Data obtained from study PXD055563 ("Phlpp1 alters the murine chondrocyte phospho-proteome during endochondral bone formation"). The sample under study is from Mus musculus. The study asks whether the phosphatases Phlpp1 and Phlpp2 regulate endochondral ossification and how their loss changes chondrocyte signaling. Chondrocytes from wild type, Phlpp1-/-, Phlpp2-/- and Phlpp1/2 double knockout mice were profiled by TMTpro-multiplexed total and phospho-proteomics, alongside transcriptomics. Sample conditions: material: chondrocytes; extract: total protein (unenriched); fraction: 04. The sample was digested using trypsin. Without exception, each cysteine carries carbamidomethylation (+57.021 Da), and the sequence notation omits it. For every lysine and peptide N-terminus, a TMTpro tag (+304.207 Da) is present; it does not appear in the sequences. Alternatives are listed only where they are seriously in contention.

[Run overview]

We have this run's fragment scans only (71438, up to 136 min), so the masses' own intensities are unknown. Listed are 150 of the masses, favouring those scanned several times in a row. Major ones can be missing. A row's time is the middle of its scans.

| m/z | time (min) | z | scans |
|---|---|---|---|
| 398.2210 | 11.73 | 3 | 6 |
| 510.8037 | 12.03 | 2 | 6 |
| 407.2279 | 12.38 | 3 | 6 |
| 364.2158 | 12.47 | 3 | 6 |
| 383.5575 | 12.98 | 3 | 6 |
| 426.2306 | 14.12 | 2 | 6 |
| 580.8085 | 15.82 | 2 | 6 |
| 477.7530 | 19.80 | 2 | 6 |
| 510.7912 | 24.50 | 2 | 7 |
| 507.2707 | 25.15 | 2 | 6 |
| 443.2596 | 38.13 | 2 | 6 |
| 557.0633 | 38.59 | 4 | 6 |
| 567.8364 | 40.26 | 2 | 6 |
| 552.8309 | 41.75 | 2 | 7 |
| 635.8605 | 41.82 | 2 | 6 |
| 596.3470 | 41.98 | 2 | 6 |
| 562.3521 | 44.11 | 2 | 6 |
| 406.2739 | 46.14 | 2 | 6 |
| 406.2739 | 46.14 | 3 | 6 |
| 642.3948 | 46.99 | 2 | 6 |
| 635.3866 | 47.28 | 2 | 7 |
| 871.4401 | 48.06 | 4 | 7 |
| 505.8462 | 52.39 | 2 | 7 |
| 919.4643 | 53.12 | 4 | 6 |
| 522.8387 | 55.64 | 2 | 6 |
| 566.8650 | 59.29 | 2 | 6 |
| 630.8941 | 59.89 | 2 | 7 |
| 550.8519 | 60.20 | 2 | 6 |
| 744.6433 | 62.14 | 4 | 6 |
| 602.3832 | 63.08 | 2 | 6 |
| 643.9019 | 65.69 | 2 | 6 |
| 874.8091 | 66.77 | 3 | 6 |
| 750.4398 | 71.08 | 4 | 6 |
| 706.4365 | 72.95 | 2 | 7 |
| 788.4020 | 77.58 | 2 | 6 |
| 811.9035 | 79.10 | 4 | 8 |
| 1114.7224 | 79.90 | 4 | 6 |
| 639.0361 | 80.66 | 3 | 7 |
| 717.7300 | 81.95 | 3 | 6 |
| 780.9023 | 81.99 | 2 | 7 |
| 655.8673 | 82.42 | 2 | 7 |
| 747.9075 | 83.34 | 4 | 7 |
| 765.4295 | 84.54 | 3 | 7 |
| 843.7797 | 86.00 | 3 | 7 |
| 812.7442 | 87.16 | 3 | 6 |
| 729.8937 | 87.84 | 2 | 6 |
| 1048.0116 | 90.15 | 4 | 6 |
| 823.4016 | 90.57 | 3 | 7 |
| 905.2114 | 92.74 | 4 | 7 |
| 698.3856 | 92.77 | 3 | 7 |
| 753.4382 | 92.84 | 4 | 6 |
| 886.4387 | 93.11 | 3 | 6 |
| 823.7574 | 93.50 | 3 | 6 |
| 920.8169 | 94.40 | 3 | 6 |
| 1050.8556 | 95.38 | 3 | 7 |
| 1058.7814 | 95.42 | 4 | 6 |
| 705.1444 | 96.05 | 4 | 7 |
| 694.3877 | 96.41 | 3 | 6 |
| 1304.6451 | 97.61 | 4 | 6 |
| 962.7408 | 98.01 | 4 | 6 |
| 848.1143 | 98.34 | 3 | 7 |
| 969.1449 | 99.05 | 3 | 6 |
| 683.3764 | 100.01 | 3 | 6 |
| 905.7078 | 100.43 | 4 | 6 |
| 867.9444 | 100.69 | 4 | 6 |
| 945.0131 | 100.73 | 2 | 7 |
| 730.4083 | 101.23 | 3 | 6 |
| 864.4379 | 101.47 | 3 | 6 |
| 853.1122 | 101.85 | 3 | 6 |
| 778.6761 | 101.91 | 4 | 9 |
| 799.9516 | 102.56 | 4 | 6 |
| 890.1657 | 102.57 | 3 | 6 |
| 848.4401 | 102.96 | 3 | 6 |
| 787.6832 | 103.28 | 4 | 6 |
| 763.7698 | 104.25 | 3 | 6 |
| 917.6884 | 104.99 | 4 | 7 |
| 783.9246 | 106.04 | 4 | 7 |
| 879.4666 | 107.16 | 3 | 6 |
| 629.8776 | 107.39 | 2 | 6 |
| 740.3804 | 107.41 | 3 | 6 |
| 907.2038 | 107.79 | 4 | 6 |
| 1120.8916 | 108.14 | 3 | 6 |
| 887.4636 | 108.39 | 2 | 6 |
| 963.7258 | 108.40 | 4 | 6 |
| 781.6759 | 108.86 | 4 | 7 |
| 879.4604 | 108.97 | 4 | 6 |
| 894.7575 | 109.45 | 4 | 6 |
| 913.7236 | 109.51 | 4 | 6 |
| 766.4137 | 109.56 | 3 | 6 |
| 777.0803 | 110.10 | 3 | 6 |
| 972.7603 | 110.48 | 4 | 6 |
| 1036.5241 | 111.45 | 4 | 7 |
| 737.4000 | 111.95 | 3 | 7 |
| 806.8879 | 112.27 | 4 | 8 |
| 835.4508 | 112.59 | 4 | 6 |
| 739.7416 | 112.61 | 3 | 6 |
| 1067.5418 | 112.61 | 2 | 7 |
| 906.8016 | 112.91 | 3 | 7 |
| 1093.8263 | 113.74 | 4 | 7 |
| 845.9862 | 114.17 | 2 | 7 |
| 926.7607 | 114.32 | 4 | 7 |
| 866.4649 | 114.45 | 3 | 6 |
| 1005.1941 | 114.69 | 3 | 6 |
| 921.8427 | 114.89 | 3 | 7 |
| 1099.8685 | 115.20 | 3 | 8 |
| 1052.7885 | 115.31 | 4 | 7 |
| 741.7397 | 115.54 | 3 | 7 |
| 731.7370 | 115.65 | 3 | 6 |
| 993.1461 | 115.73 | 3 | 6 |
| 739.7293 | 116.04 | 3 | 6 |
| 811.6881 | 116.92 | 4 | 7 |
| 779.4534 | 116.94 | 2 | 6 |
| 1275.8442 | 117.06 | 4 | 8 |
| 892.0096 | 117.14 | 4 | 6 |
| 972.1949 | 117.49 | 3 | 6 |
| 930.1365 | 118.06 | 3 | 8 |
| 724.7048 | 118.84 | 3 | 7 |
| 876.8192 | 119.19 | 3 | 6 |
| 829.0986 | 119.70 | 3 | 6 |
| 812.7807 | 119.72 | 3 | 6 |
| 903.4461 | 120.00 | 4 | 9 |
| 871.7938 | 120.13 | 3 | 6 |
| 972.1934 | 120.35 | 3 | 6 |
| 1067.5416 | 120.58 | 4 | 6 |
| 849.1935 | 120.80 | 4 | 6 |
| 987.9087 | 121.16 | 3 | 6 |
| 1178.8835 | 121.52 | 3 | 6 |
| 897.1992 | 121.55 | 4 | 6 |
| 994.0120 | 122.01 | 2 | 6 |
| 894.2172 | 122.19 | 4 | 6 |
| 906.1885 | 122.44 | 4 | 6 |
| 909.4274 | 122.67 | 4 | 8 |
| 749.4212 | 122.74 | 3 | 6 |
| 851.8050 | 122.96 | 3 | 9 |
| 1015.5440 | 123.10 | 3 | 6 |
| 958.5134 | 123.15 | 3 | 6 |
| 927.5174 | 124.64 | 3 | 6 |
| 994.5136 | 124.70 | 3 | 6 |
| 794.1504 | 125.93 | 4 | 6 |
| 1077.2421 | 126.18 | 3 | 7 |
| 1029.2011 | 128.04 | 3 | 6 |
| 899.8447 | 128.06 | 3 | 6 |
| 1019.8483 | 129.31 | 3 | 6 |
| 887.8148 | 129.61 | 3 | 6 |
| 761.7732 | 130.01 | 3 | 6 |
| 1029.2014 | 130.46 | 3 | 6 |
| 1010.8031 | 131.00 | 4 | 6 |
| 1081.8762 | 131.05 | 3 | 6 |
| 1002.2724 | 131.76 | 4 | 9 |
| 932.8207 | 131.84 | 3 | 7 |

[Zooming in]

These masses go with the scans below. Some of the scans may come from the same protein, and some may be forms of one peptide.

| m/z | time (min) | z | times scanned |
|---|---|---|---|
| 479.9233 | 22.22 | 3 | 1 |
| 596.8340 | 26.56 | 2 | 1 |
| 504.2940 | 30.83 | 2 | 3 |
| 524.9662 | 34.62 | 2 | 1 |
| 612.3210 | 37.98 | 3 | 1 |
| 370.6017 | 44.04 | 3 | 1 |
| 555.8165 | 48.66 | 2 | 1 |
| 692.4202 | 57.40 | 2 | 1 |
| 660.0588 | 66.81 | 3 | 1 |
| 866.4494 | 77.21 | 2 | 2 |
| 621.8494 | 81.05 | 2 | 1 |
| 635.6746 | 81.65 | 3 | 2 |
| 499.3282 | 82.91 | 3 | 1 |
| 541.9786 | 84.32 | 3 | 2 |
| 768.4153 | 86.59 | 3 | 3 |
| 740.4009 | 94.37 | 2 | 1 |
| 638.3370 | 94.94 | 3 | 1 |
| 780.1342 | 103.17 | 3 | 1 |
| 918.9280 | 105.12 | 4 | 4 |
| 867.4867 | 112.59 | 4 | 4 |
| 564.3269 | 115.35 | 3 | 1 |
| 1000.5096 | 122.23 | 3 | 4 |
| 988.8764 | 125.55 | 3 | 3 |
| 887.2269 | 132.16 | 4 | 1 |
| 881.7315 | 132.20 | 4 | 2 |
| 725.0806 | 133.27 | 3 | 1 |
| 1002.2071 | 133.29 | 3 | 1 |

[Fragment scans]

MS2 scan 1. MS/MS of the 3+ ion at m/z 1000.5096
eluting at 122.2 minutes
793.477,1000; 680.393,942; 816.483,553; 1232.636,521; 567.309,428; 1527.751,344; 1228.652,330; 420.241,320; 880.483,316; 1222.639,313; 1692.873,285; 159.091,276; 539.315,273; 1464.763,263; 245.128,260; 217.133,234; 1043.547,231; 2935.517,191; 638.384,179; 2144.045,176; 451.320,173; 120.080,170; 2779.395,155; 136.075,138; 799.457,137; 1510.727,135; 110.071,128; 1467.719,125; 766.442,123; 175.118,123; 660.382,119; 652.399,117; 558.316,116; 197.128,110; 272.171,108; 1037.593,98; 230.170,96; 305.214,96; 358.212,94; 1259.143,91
Peptide call: DFLLPFLEEPM[Oxidation]DTEADLQFRPR
Estimated probability: 0.90
Runners-up: none
Source protein: 26S proteasome non-ATPase regulatory subunit 3 (Psmd3, P14685)
Interpreted peaks: 120.080 -> Imm-F; 175.118 -> y1; 217.133 -> PF-CO internal; 245.128 -> PF internal; 272.171 -> y2; 305.214 -> cleaved tag; 358.212 -> LPF internal; 420.241 -> b1; 539.315 -> a2; 558.316 -> y4-NH3; 567.309 -> b2; 652.399 -> a3; 680.393 -> b3; 793.477 -> b4; 799.457 -> y6-NH3; 816.483 -> y6; 1037.593 -> b6; 1232.636 -> y10; 1527.751 -> y13-CH4SO

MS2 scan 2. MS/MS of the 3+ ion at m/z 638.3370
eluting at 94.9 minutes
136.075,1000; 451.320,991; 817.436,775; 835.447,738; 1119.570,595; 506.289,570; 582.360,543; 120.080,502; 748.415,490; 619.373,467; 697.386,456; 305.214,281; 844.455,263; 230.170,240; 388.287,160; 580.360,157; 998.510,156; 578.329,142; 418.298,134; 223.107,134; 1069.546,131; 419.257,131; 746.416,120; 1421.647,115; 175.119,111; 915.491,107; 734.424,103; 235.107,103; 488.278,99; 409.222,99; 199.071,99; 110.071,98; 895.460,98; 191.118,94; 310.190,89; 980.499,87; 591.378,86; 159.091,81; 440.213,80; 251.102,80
Peptide call: NSLESYAFN[Deamidated]MK
Estimated probability: 0.99
Runners-up: none
Source protein: Heat shock cognate 71 kDa protein (Hspa8, P63017)
Interpreted peaks: 120.080 -> Imm-F; 136.075 -> Imm-Y; 223.107 -> SY-CO internal; 235.107 -> YA internal; 251.102 -> SY internal; 305.214 -> cleaved tag; 419.257 -> b1; 451.320 -> y1; 488.278 -> b2-H2O; 506.289 -> b2; 582.360 -> y2; 591.378 -> a3; 619.373 -> b3; 697.386 -> y3; 748.415 -> b4; 817.436 -> b5-H2O; 835.447 -> b5; 844.455 -> y4; 915.491 -> y5; 980.499 -> b6-H2O; 998.510 -> b6; 1069.546 -> b7

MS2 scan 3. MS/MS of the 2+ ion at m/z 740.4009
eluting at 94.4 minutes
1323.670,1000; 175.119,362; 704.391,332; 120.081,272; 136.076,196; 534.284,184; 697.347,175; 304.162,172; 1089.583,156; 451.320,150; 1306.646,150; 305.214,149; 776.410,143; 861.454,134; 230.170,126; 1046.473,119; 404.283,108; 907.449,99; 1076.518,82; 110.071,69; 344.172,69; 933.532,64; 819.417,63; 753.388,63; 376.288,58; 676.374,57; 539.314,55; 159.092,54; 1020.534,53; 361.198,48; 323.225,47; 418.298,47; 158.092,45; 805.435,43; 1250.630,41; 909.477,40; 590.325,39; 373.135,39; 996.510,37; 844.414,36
Peptide call: VAGEDMLVWR
Estimated probability: 0.99
Runners-up: none
Source protein: LEM domain-containing protein 2 (Lemd2, Q6DVA0)
Interpreted peaks: 158.092 -> y1-NH3; 159.092 -> Imm-W; 175.119 -> y1; 305.214 -> cleaved tag; 344.172 -> y2-NH3; 361.198 -> y2; 373.135 -> AGED internal; 376.288 -> a1; 404.283 -> b1; 704.391 -> y5; 776.410 -> b5; 819.417 -> y6; 907.449 -> b6; 1020.534 -> b7; 1076.518 -> y9

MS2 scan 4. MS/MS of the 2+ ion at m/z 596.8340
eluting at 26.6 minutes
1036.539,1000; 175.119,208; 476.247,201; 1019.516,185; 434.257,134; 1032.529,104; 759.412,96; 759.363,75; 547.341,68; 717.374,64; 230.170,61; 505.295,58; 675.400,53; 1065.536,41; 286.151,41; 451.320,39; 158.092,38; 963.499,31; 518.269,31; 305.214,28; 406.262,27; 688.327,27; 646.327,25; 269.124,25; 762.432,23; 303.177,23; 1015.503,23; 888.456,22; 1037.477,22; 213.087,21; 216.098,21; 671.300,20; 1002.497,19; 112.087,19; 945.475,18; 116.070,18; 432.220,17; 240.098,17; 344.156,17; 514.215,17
Peptide call: EIQSQQR
Estimated probability: 0.99
Runners-up: none
Source protein: Rho guanine nucleotide exchange factor 5 (Arhgef5, E9Q7D5)
Interpreted peaks: 112.087 -> Imm-R-NH3; 158.092 -> y1-NH3; 175.119 -> y1; 286.151 -> y2-NH3; 303.177 -> y2; 305.214 -> cleaved tag; 344.156 -> QSQ internal; 406.262 -> a1; 434.257 -> b1; 518.269 -> y4; 547.341 -> b2; 646.327 -> y5; 675.400 -> b3; 759.412 -> y6; 762.432 -> b4

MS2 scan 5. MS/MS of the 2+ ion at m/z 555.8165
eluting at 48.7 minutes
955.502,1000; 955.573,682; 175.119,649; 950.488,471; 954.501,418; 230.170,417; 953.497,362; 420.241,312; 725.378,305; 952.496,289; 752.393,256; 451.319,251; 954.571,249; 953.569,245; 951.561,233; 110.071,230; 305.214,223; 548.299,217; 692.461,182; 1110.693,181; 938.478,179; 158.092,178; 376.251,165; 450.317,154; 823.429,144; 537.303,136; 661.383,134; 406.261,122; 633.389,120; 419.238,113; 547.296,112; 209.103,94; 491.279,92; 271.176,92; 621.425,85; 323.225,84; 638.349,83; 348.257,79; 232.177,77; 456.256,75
Peptide call: TMTNALR
Estimated probability: 0.99
Runners-up: none
Source protein: 26S proteasome non-ATPase regulatory subunit 3 (Psmd3, P14685)
Interpreted peaks: 158.092 -> y1-NH3; 175.119 -> y1; 271.176 -> y2-NH3; 305.214 -> cleaved tag; 406.261 -> b1; 456.256 -> y4-NH3; 537.303 -> b2; 638.349 -> b3; 752.393 -> b4; 823.429 -> b5

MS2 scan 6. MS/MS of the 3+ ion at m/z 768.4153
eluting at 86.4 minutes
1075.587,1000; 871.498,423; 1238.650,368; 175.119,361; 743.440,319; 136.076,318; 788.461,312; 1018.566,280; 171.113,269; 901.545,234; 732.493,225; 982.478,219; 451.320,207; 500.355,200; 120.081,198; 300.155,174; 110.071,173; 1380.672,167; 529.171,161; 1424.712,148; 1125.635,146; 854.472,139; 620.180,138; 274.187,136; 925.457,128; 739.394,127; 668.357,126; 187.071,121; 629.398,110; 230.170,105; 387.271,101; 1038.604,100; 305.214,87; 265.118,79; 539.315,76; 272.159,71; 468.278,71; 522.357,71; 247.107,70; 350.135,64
Peptide call: YAEAGEGPVSHLATTVLQR
Estimated probability: 0.99
Runners-up: none
Source protein: Microsomal triglyceride transfer protein large subunit (Mttp, O08601)
Interpreted peaks: 110.071 -> Imm-H; 136.076 -> Imm-Y; 175.119 -> y1; 305.214 -> cleaved tag; 468.278 -> b1; 539.315 -> b2; 668.357 -> b3; 739.394 -> b4; 788.461 -> y7; 901.545 -> y8; 925.457 -> b6; 982.478 -> b7; 1038.604 -> y9; 1125.635 -> y10

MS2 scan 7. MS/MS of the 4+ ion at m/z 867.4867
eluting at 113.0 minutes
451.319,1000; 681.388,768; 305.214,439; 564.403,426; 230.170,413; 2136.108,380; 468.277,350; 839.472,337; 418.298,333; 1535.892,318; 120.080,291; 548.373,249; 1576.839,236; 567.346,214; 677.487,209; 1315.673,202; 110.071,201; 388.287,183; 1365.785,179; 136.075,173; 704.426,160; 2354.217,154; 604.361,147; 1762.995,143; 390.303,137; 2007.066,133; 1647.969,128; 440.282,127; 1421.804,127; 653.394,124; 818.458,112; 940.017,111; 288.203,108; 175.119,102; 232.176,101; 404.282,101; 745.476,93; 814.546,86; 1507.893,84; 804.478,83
Peptide call: LADVDKDGLLDDEEFALANHLIK
Estimated probability: 0.90
Runners-up: none
Source protein: EH domain-containing protein 1 (Ehd1, Q9WVK4)
Interpreted peaks: 110.071 -> Imm-H; 120.080 -> Imm-F; 305.214 -> cleaved tag; 390.303 -> a1; 418.298 -> b1; 451.319 -> y1; 564.403 -> y2; 604.361 -> b3; 677.487 -> y3; 814.546 -> y4; 818.458 -> b5; 940.017 -> b12^2; 1365.785 -> b7; 1507.893 -> a9; 1535.892 -> b9

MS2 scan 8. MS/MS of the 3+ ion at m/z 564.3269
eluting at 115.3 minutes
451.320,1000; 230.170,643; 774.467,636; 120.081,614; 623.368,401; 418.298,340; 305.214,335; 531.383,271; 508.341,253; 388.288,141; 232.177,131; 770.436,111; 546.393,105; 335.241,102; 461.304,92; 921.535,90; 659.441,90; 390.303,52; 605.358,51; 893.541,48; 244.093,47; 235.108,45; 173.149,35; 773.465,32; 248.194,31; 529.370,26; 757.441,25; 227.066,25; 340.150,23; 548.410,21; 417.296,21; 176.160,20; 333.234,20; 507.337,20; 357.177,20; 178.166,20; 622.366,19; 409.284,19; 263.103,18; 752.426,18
Peptide call: LLQDFFN[Deamidated]GK
Estimated probability: 0.99
Runners-up: none
Source protein: Heat shock cognate 71 kDa protein (Hspa8, P63017) (or a close relative)
Interpreted peaks: 120.081 -> Imm-F; 235.108 -> DF-CO internal; 244.093 -> QD internal; 263.103 -> DF internal; 305.214 -> cleaved tag; 357.177 -> LQD internal; 390.303 -> a1; 418.298 -> b1; 451.320 -> y1; 508.341 -> y2; 531.383 -> b2; 605.358 -> y3-H2O; 623.368 -> y3; 659.441 -> b3; 752.426 -> y4-H2O; 757.441 -> b4-NH3; 770.436 -> y4; 774.467 -> b4; 893.541 -> a5; 921.535 -> b5

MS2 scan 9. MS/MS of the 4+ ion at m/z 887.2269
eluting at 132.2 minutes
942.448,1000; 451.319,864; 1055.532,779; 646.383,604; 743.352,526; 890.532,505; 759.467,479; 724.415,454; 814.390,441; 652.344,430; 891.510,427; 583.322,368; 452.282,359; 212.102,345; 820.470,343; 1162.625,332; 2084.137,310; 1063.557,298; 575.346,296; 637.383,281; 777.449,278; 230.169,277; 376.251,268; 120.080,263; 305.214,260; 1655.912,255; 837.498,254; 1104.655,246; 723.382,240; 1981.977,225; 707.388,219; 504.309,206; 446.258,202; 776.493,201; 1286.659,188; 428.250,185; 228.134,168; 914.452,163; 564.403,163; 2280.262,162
Peptide call: FMCAQLPNPVLDSISIIDTPGILSGEK plus a sodium ion in place of a proton (+21.982 Da), site not determined
Estimated probability: 0.90
Runners-up: none
Source protein: EH domain-containing protein 1 (Ehd1, Q9WVK4)
Interpreted peaks: 120.080 -> Imm-F; 212.102 -> PN internal; 305.214 -> cleaved tag; 451.319 -> y1; 452.282 -> b1; 504.309 -> y7^2; 583.322 -> b2; 637.383 -> y3; 707.388 -> y4-NH3; 724.415 -> y4; 743.352 -> b3; 814.390 -> b4; 820.470 -> y5-NH3; 837.498 -> y5; 914.452 -> a5; 942.448 -> b5; 1055.532 -> b6; 1104.655 -> y8; 1655.912 -> y13; 2084.137 -> y17; 2280.262 -> y19

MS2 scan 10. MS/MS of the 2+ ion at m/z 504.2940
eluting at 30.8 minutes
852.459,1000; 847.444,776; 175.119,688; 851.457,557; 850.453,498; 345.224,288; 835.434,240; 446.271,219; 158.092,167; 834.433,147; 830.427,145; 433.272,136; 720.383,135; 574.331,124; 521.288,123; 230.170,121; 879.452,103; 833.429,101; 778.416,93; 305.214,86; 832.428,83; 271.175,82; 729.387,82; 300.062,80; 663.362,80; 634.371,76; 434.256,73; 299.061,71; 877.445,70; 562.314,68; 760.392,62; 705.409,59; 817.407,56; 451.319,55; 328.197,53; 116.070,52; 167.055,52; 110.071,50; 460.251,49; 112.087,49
Peptide call: EGATGLR
Estimated probability: 0.70
Runners-up: none
Source protein: Inter-alpha-trypsin inhibitor heavy chain H1 (Itih1, Q61702), if the peptide is right
Interpreted peaks: 112.087 -> Imm-R-NH3; 158.092 -> y1-NH3; 175.119 -> y1; 271.175 -> y2-NH3; 305.214 -> cleaved tag; 328.197 -> y3-NH3; 345.224 -> y3; 434.256 -> b1; 446.271 -> y4; 562.314 -> b3; 574.331 -> y6; 663.362 -> b4; 720.383 -> b5

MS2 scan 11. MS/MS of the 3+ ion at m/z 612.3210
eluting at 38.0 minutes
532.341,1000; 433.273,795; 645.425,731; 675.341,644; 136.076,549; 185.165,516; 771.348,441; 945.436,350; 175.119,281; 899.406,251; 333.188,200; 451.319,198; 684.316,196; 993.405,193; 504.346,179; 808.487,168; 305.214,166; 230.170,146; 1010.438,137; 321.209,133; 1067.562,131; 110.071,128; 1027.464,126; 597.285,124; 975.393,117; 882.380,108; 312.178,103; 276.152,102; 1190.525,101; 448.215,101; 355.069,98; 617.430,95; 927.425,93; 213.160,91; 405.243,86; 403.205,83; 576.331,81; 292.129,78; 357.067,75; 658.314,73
Peptide call: QVLYQQSSGHNNR
Estimated probability: 0.99
Runners-up: none
Source protein: Mammalian ependymin-related protein 1 (Epdr1, Q99M71)
Interpreted peaks: 110.071 -> Imm-H; 136.076 -> Imm-Y; 175.119 -> y1; 185.165 -> VL-CO internal; 213.160 -> VL internal; 292.129 -> YQ internal; 305.214 -> cleaved tag; 403.205 -> y3; 433.273 -> b1; 504.346 -> a2; 532.341 -> b2; 597.285 -> y5; 617.430 -> a3; 645.425 -> b3; 684.316 -> y6; 771.348 -> y7; 808.487 -> b4; 882.380 -> y8-NH3; 899.406 -> y8; 1010.438 -> y9-NH3; 1027.464 -> y9; 1190.525 -> y10

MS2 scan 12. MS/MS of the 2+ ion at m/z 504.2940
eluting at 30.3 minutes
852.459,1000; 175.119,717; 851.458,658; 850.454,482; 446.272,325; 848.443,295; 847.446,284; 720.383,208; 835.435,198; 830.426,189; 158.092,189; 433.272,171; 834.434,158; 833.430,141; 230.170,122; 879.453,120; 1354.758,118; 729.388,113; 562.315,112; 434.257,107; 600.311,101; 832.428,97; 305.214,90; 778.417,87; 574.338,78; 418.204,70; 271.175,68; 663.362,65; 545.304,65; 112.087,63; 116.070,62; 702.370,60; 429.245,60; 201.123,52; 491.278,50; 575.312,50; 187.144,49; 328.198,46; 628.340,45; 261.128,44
Peptide call: EGATGLR
Estimated probability: 0.90
Runners-up: none
Source protein: Inter-alpha-trypsin inhibitor heavy chain H1 (Itih1, Q61702)
Interpreted peaks: 112.087 -> Imm-R-NH3; 158.092 -> y1-NH3; 175.119 -> y1; 271.175 -> y2-NH3; 305.214 -> cleaved tag; 328.198 -> y3-NH3; 429.245 -> y4-NH3; 434.257 -> b1; 446.272 -> y4; 491.278 -> b2; 562.315 -> b3; 663.362 -> b4; 702.370 -> b5-H2O; 720.383 -> b5

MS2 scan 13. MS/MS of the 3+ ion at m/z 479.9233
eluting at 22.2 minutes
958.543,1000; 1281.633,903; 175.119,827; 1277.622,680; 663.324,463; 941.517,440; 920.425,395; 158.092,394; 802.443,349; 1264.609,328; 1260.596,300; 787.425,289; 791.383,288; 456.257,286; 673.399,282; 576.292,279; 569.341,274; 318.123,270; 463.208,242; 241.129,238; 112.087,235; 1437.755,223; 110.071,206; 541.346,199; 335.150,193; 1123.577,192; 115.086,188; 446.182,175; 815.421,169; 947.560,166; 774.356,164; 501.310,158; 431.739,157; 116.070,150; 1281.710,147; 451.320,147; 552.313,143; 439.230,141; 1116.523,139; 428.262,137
Peptide call: GREQSLQCR
Estimated probability: 0.99
Runners-up: none
Source protein: Urokinase plasminogen activator surface receptor (Plaur, P35456)
Interpreted peaks: 112.087 -> Imm-R-NH3; 158.092 -> y1-NH3; 175.119 -> y1; 318.123 -> y2-NH3; 335.150 -> y2; 431.739 -> b5^2; 446.182 -> y3-NH3; 463.208 -> y3; 501.310 -> b2-NH3; 552.313 -> b7^2; 576.292 -> y4; 663.324 -> y5; 774.356 -> y6-NH3; 791.383 -> y6; 920.425 -> y7; 1437.755 -> p

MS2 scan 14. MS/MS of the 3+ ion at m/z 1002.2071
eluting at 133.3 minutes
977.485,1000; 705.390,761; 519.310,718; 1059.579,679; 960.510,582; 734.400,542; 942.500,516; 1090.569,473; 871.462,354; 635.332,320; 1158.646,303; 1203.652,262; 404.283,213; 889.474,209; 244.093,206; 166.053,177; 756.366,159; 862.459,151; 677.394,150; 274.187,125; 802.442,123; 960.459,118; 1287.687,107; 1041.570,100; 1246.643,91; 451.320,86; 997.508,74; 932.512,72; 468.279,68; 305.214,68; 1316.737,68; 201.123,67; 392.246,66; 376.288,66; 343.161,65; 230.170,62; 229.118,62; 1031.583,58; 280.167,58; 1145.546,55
Peptide call: SENVQDLLLLDVTPLSLGIETAGGVM[Oxidation]
Estimated probability: 0.80
Runners-up: SENVQDLLLLDVTP[Oxidation]LSLGIETAGGVM, probability 0.10
Source protein: Heat shock cognate 71 kDa protein (Hspa8, P63017) (or a close relative)
Interpreted peaks (top candidate): 166.053 -> y1; 201.123 -> y2-CH4SO; 305.214 -> cleaved tag; 343.161 -> ENV internal; 392.246 -> b1; 468.279 -> PLSLG internal; 635.332 -> b3; 734.400 -> b4; 862.459 -> b5; 960.459 -> b6-NH3; 977.485 -> b6; 1090.569 -> b7; 1203.652 -> b8; 1316.737 -> b9

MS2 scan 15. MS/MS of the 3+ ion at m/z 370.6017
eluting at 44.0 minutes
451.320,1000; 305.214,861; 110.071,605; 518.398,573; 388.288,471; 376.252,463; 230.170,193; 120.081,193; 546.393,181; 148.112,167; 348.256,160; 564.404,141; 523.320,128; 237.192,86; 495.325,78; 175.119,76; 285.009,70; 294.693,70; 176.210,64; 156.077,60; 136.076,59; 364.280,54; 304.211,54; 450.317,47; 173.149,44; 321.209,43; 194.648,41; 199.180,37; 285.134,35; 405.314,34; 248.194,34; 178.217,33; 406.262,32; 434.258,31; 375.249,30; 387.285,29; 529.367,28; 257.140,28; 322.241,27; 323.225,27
Peptide call: no reliable match

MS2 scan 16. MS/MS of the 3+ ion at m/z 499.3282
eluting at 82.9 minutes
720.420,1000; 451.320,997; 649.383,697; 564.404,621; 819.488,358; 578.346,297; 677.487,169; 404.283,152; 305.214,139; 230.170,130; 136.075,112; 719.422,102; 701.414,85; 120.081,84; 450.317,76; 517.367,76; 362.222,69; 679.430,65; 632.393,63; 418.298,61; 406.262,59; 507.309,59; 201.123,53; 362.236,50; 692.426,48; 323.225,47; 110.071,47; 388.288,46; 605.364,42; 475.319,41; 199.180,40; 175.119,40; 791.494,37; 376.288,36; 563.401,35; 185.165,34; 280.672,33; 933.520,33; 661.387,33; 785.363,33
Peptide call: TTAAAVILK
Estimated probability: 0.99
Runners-up: none
Source protein: Microsomal triglyceride transfer protein large subunit (Mttp, O08601)
Interpreted peaks: 305.214 -> cleaved tag; 406.262 -> b1; 451.320 -> y1; 507.309 -> b2; 564.404 -> y2; 578.346 -> b3; 649.383 -> b4; 677.487 -> y3; 692.426 -> a5; 720.420 -> b5; 791.494 -> a6; 819.488 -> b6

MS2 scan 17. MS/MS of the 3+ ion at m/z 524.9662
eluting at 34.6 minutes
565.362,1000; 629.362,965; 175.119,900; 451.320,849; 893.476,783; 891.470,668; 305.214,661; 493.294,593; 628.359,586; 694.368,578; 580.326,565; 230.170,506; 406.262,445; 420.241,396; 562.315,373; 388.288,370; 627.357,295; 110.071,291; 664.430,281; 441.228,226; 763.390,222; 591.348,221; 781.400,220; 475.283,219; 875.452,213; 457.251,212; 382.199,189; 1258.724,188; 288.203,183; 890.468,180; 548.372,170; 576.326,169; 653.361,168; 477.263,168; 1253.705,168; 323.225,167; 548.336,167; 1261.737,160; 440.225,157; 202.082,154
Peptide call: TSSNSQVNK
Estimated probability: 0.99
Runners-up: none
Source protein: Serine incorporator 3 (Serinc3, Q9QZI9)
Interpreted peaks: 305.214 -> cleaved tag; 406.262 -> b1; 451.320 -> y1; 475.283 -> b2-H2O; 493.294 -> b2; 548.336 -> y2-NH3; 562.315 -> b3-H2O; 565.362 -> y2; 580.326 -> b3; 664.430 -> y3; 694.368 -> b4; 763.390 -> b5-H2O; 781.400 -> b5

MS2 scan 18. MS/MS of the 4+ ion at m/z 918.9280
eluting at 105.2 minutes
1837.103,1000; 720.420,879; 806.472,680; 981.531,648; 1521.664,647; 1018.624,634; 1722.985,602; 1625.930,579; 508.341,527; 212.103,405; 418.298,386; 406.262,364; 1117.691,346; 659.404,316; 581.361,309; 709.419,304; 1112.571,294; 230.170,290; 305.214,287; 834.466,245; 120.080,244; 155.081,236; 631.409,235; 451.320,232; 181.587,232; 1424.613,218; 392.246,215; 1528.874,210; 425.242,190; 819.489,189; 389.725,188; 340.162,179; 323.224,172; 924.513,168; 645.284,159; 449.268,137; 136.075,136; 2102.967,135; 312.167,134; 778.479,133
Peptide call: LYQSAGGMPGGMPGGFPGGGAPPSGGASSGPTIEEVD plus a sodium ion in place of a proton (+21.982 Da), site not determined
Estimated probability: 0.40
Runners-up: none
Source protein: Heat shock cognate 71 kDa protein (Hspa8, P63017), if the peptide is right
Interpreted peaks: 120.080 -> Imm-F; 136.075 -> Imm-Y; 212.103 -> PGG internal; 305.214 -> cleaved tag; 340.162 -> PGGGA internal; 418.298 -> b1; 581.361 -> b2; 709.419 -> b3; 924.513 -> b6; 981.531 -> b7; 1112.571 -> b8; 1424.613 -> y15; 1521.664 -> y16

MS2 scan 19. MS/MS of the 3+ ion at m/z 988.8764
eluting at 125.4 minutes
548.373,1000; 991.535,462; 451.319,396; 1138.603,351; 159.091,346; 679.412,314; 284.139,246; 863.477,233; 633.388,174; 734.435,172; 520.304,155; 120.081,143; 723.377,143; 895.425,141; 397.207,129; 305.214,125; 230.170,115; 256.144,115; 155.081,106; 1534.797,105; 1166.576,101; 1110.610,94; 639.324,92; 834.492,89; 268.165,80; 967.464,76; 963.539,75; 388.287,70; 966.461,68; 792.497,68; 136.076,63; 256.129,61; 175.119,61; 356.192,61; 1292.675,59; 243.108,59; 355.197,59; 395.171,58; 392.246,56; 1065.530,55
Peptide call: SQLTEQFPGIEPWLNQIMPK
Estimated probability: 0.99
Runners-up: none
Source protein: Malignant T-cell-amplified sequence 2 (Mcts2, Q9CQ21)
Interpreted peaks: 120.081 -> Imm-F; 155.081 -> PG internal; 159.091 -> Imm-W; 243.108 -> NQ internal; 256.144 -> PW-CO internal; 268.165 -> PGI internal; 284.139 -> PW internal; 305.214 -> cleaved tag; 356.192 -> LNQ internal; 392.246 -> b1; 397.207 -> PGIE internal; 451.319 -> y1; 520.304 -> b2; 548.373 -> y2; 633.388 -> b3; 639.324 -> PWLNQ internal; 679.412 -> y3; 734.435 -> b4; 792.497 -> y4; 863.477 -> b5; 963.539 -> a6; 991.535 -> b6; 1110.610 -> a7; 1138.603 -> b7; 1292.675 -> b9; 1534.797 -> b11

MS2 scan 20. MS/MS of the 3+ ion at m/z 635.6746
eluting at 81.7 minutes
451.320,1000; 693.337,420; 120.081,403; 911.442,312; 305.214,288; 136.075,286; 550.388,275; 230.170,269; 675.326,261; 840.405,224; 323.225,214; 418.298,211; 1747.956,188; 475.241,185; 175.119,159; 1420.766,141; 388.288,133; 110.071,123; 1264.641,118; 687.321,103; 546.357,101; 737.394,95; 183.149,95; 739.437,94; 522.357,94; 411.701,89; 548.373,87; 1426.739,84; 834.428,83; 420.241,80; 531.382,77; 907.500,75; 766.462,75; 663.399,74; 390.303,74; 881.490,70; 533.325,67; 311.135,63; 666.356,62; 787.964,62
Peptide call: DDGTFALDSEVK
Estimated probability: 0.99
Runners-up: none
Source protein: DEP domain-containing mTOR-interacting protein (Deptor, Q570Y9)
Interpreted peaks: 120.081 -> Imm-F; 305.214 -> cleaved tag; 420.241 -> b1; 451.320 -> y1; 550.388 -> y2; 675.326 -> b4-H2O; 693.337 -> b4; 766.462 -> y4; 840.405 -> b5; 881.490 -> y5; 911.442 -> b6

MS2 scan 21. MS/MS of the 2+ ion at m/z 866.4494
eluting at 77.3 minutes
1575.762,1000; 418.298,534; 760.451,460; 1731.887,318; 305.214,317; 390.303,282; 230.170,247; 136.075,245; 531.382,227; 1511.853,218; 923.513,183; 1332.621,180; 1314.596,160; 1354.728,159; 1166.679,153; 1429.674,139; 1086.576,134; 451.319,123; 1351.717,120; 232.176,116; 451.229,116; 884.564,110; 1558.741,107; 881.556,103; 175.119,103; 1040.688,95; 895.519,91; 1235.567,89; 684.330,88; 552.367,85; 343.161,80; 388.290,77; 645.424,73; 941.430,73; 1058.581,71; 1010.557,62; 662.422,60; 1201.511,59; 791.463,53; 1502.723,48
Peptide call: LLMEQETSAYSR
Estimated probability: 0.99
Runners-up: none
Source protein: Peroxisomal membrane protein 11B (Pex11b, Q9Z210)
Interpreted peaks: 136.075 -> Imm-Y; 175.119 -> y1; 305.214 -> cleaved tag; 390.303 -> a1; 418.298 -> b1; 531.382 -> b2; 662.422 -> b3; 684.330 -> y6; 791.463 -> b4; 941.430 -> y8; 1201.511 -> y10; 1314.596 -> y11; 1731.887 -> p

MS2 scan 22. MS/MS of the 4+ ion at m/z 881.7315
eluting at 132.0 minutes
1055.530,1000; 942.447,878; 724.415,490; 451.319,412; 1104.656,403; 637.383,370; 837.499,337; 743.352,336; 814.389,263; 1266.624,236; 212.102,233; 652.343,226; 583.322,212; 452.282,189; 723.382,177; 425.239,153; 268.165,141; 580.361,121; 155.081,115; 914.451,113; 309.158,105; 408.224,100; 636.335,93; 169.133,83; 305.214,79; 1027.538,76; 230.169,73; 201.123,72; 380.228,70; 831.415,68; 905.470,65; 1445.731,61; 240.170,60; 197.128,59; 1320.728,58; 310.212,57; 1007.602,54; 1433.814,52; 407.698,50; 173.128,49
Relative to scan 9, this peptide measures about 21.98 Da lighter. Shared peaks include scan 9's b4, b5, b6, y1, y3, y4, y5 and y8.
Peptide call: FMCAQLPNPVLDSISIIDTPGILSGEK
Estimated probability: 0.99
Runners-up: none
Source protein: EH domain-containing protein 1 (Ehd1, Q9WVK4)
Interpreted peaks: 155.081 -> PG internal; 169.133 -> PV-CO internal; 173.128 -> SI-CO internal; 197.128 -> PV internal; 201.123 -> SI internal; 212.102 -> PN internal; 268.165 -> PGI internal; 305.214 -> cleaved tag; 309.158 -> PNP internal; 310.212 -> PVL internal; 408.224 -> PNPV internal; 425.239 -> PVLD internal; 451.319 -> y1; 452.282 -> b1; 580.361 -> y2; 583.322 -> b2; 636.335 -> PNPVLD internal; 637.383 -> y3; 724.415 -> y4; 743.352 -> b3; 814.389 -> b4; 837.499 -> y5; 914.451 -> a5; 942.447 -> b5; 1007.602 -> y7; 1027.538 -> a6; 1055.530 -> b6; 1104.656 -> y8; 1266.624 -> b8; 1320.728 -> y10; 1433.814 -> y11; 1445.731 -> b10-NH3

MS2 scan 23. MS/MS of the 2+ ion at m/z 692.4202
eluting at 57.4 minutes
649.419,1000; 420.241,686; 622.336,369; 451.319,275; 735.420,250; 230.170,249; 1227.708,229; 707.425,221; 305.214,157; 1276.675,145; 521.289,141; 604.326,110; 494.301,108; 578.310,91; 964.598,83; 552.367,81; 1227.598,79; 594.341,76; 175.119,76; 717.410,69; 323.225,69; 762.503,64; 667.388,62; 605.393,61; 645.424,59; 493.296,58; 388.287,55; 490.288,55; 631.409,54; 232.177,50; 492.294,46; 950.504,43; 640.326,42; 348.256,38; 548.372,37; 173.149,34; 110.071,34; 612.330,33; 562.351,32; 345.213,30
Peptide call: N[Deamidated]TTIPTK
Estimated probability: 0.99
Runners-up: none
Source protein: Heat shock cognate 71 kDa protein (Hspa8, P63017) (or a close relative)
Interpreted peaks: 305.214 -> cleaved tag; 420.241 -> b1; 451.319 -> y1; 493.296 -> a2; 521.289 -> b2; 552.367 -> y2; 594.341 -> a3; 604.326 -> b3-H2O; 622.336 -> b3; 631.409 -> y3-H2O; 649.419 -> y3; 707.425 -> a4; 717.410 -> b4-H2O; 735.420 -> b4; 762.503 -> y4; 964.598 -> y6

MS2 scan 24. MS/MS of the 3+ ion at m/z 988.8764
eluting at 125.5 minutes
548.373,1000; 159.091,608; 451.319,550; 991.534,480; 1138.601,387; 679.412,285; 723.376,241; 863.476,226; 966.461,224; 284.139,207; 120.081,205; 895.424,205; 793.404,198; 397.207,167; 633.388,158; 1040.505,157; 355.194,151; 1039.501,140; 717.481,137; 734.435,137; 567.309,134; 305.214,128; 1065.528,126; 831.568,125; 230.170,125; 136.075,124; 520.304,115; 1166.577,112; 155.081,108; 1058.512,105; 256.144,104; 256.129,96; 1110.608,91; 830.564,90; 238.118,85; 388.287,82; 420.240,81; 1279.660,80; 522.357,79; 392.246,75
The same precursor as scan 19 and at about the same time. The peaks in common include that scan's b3, b4, b5, b6, b7, y1, y2 and y3.
Peptide call: SQLTEQFPGIEPWLNQIMPK
Estimated probability: 0.99
Runners-up: none
Source protein: Malignant T-cell-amplified sequence 2 (Mcts2, Q9CQ21)
Interpreted peaks: 120.081 -> Imm-F; 155.081 -> PG internal; 159.091 -> Imm-W; 256.144 -> PW-CO internal; 284.139 -> PW internal; 305.214 -> cleaved tag; 392.246 -> b1; 397.207 -> PGIE internal; 451.319 -> y1; 520.304 -> b2; 548.373 -> y2; 633.388 -> b3; 679.412 -> y3; 734.435 -> b4; 863.476 -> b5; 991.534 -> b6; 1110.608 -> a7; 1138.601 -> b7

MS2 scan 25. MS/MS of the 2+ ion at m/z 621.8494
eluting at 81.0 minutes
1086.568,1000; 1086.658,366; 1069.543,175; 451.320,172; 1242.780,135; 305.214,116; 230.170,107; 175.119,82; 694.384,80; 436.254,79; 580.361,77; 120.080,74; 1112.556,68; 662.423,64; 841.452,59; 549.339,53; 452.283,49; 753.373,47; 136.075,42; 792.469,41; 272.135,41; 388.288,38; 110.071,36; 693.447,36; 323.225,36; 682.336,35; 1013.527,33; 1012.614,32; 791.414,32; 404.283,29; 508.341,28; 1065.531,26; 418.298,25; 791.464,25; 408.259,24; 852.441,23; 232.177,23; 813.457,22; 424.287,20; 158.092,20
Peptide call: FGNAFLNR
Estimated probability: 0.90
Runners-up: none
Source protein: EH domain-containing protein 1 (Ehd1, Q9WVK4) (or a close relative)
Interpreted peaks: 120.080 -> Imm-F; 158.092 -> y1-NH3; 175.119 -> y1; 272.135 -> y2-NH3; 305.214 -> cleaved tag; 424.287 -> a1; 452.283 -> b1; 694.384 -> b4; 791.414 -> y7; 813.457 -> a5; 841.452 -> b5

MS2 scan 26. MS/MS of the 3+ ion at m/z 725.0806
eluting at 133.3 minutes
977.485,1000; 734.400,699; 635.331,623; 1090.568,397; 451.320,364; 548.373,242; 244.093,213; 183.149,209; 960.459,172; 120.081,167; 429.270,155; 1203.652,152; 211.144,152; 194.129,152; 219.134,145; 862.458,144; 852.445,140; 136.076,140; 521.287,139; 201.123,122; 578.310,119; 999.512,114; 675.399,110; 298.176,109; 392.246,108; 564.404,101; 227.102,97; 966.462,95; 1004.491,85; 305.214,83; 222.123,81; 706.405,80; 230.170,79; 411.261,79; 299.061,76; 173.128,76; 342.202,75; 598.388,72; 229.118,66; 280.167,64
Peptide call: SENVQDLLLLDVTPLSL
Estimated probability: 0.99
Runners-up: none
Source protein: Heat shock cognate 71 kDa protein (Hspa8, P63017) (or a close relative)
Interpreted peaks: 183.149 -> PL-CO internal; 201.123 -> y2-H2O; 211.144 -> PL internal; 219.134 -> y2; 229.118 -> DL internal; 244.093 -> EN internal; 280.167 -> VTP-H2O internal; 298.176 -> VTP internal; 305.214 -> cleaved tag; 342.202 -> DLL internal; 392.246 -> b1; 411.261 -> y4-H2O; 429.270 -> y4; 521.287 -> b2; 635.331 -> b3; 706.405 -> a4; 734.400 -> b4; 862.458 -> b5; 960.459 -> b6-NH3; 977.485 -> b6; 1090.568 -> b7; 1203.652 -> b8

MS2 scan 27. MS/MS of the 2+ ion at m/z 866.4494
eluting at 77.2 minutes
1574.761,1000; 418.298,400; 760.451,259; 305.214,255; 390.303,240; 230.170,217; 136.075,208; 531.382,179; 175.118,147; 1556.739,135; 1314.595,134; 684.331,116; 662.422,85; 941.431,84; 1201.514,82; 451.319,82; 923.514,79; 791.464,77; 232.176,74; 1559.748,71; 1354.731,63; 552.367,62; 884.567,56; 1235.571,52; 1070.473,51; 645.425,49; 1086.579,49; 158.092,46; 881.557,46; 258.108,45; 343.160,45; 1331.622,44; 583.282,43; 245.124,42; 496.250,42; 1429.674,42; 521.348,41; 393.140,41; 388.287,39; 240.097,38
Same precursor as scan 21 and at about the same time. The peaks in common include scan 21's b2, b3, b4, y1, y6, y8, y10 and y11.
Peptide call: LLMEQETSAYSR
Estimated probability: 0.99
Runners-up: none
Source protein: Peroxisomal membrane protein 11B (Pex11b, Q9Z210)
Interpreted peaks: 136.075 -> Imm-Y; 158.092 -> y1-NH3; 175.118 -> y1; 240.097 -> EQ-H2O internal; 245.124 -> y2-NH3; 258.108 -> EQ internal; 305.214 -> cleaved tag; 390.303 -> a1; 418.298 -> b1; 496.250 -> y4; 531.382 -> b2; 583.282 -> y5; 662.422 -> b3; 684.331 -> y6; 791.464 -> b4; 941.431 -> y8; 1070.473 -> y9; 1201.514 -> y10; 1314.595 -> y11

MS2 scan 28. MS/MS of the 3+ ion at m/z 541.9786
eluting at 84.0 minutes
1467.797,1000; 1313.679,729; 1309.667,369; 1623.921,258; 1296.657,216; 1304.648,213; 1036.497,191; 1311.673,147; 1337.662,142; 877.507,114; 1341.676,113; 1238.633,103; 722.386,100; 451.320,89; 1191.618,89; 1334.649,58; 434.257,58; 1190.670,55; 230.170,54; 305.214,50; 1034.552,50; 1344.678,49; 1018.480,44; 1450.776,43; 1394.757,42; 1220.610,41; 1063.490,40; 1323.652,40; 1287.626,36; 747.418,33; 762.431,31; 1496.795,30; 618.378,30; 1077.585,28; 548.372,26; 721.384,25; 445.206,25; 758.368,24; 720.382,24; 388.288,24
Peptide call: none found

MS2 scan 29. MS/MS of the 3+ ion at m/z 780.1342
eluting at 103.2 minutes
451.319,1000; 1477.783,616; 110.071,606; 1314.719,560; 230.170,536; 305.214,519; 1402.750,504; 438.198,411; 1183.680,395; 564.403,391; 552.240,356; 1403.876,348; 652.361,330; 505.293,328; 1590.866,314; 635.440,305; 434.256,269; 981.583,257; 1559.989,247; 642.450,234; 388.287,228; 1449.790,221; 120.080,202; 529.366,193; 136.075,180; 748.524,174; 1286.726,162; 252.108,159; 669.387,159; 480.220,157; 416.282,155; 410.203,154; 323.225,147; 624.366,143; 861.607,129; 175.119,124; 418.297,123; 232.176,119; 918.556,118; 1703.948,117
Peptide call: KEDTTMYLLALK
Estimated probability: 0.98
Runners-up: none
Source protein: Microsomal triglyceride transfer protein large subunit (Mttp, O08601)
Interpreted peaks: 136.075 -> Imm-Y; 305.214 -> cleaved tag; 451.319 -> y1; 564.403 -> y2; 635.440 -> y3; 748.524 -> y4; 861.607 -> y5; 981.583 -> b3; 1183.680 -> b5; 1286.726 -> a6; 1314.719 -> b6; 1449.790 -> a7; 1477.783 -> b7; 1590.866 -> b8; 1703.948 -> b9

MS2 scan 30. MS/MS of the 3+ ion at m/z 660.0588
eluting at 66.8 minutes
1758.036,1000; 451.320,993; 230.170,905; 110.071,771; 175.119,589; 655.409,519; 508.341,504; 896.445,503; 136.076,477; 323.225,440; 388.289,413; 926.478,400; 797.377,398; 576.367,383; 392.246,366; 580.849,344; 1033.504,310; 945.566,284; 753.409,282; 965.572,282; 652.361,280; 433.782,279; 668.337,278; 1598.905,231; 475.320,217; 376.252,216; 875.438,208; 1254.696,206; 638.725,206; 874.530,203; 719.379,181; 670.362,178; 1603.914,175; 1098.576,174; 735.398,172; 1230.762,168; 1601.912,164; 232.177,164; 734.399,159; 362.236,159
Peptide call: KEM[Oxidation]PNVFGK
Estimated probability: 0.99
Runners-up: none
Source protein: EH domain-containing protein 1 (Ehd1, Q9WVK4)
Interpreted peaks: 433.782 -> b2^2; 451.320 -> y1; 508.341 -> y2; 638.725 -> p-CH4SO^3; 655.409 -> y3; 965.572 -> y6
Likely also present: GITINAAHVEYSTAAR [z=3] - 175.119 -> y1; 475.320 -> b2; 576.367 -> b3; 668.337 -> y6; 797.377 -> y7; 874.530 -> b6; 896.445 -> y8; 945.566 -> b7; 1033.504 -> y9

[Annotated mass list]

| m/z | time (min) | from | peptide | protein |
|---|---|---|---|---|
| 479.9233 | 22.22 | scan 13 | GREQSLQCR | Plaur |
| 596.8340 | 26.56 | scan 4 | EIQSQQR | Arhgef5 |
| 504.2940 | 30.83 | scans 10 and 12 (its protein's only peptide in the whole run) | EGATGLR | Itih1 (rests on one peptide) |
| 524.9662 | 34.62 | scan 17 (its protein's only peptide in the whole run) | TSSNSQVNK | Serinc3 (rests on one peptide) |
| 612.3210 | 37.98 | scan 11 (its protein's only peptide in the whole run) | QVLYQQSSGHNNR | Epdr1 (rests on one peptide) |
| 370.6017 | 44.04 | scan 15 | unknown | - |
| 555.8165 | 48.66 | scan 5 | TMTNALR | Psmd3 |
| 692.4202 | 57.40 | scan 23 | N[Deamidated]TTIPTK | Hspa8 (or a close relative) |
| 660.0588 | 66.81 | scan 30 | KEM[Oxidation]PNVFGK | Ehd1 |
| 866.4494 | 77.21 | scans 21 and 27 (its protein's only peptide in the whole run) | LLMEQETSAYSR | Pex11b (rests on one peptide) |
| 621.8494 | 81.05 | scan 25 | FGNAFLNR | Ehd1 (or a close relative) |
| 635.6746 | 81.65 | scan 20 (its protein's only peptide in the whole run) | DDGTFALDSEVK | Deptor (rests on one peptide) |
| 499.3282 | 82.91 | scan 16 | TTAAAVILK | Mttp |
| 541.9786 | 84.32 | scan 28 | unknown | - |
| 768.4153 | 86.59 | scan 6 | YAEAGEGPVSHLATTVLQR | Mttp |
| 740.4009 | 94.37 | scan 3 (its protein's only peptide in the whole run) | VAGEDMLVWR | Lemd2 (rests on one peptide) |
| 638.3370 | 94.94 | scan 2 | NSLESYAFN[Deamidated]MK | Hspa8 |
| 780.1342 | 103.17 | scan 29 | KEDTTMYLLALK | Mttp |
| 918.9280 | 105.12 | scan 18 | LYQSAGGMPGGMPGGFPGGGAPPSGGASSGPTIEEVD plus a sodium ion in place of a proton (+21.982 Da), site not determined (only a guess) | Hspa8, if the peptide is right |
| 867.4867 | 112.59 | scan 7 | LADVDKDGLLDDEEFALANHLIK | Ehd1 |
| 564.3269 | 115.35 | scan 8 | LLQDFFN[Deamidated]GK | Hspa8 (or a close relative) |
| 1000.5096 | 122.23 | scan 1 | DFLLPFLEEPM[Oxidation]DTEADLQFRPR | Psmd3 |
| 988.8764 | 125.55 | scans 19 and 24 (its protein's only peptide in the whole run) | SQLTEQFPGIEPWLNQIMPK | Mcts2 (rests on one peptide) |
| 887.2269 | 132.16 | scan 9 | FMCAQLPNPVLDSISIIDTPGILSGEK, carrying a sodium ion in place of a proton (+21.982 Da) at an undetermined site | Ehd1 |
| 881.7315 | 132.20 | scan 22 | FMCAQLPNPVLDSISIIDTPGILSGEK | Ehd1 |
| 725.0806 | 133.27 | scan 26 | SENVQDLLLLDVTPLSL | Hspa8 (or a close relative) |
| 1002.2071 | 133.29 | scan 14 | SENVQDLLLLDVTPLSLGIETAGGVM[Oxidation] (site uncertain) | Hspa8 (or a close relative) |

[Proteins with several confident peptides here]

- Scans 1 and 5: 2 peptides of 26S proteasome non-ATPase regulatory subunit 3 (Psmd3, P14685). These scans cover residues 125-146 and 304-310 of its 530 residues.
- Scans 2, 8, 14, 23 and 26: 5 peptides of Heat shock cognate 71 kDa protein (Hspa8, P63017). These scans cover residues 349-357, 385-410, 417-423 and 540-550 of its 646 residues. 4 of the peptides could also come from a close relative. Scan 18 may belong here too.
- Scans 6, 16 and 29: 3 peptides of Microsomal triglyceride transfer protein large subunit (Mttp, O08601). These scans cover residues 467-478, 492-510 and 541-549 of its 894 residues.
- Scans 7, 9, 22, 25 and 30: 4 peptides of EH domain-containing protein 1 (Ehd1, Q9WVK4). These scans cover residues 128-162, 316-324 and 487-509 of its 534 residues. 1 of the peptides could also come from a close relative.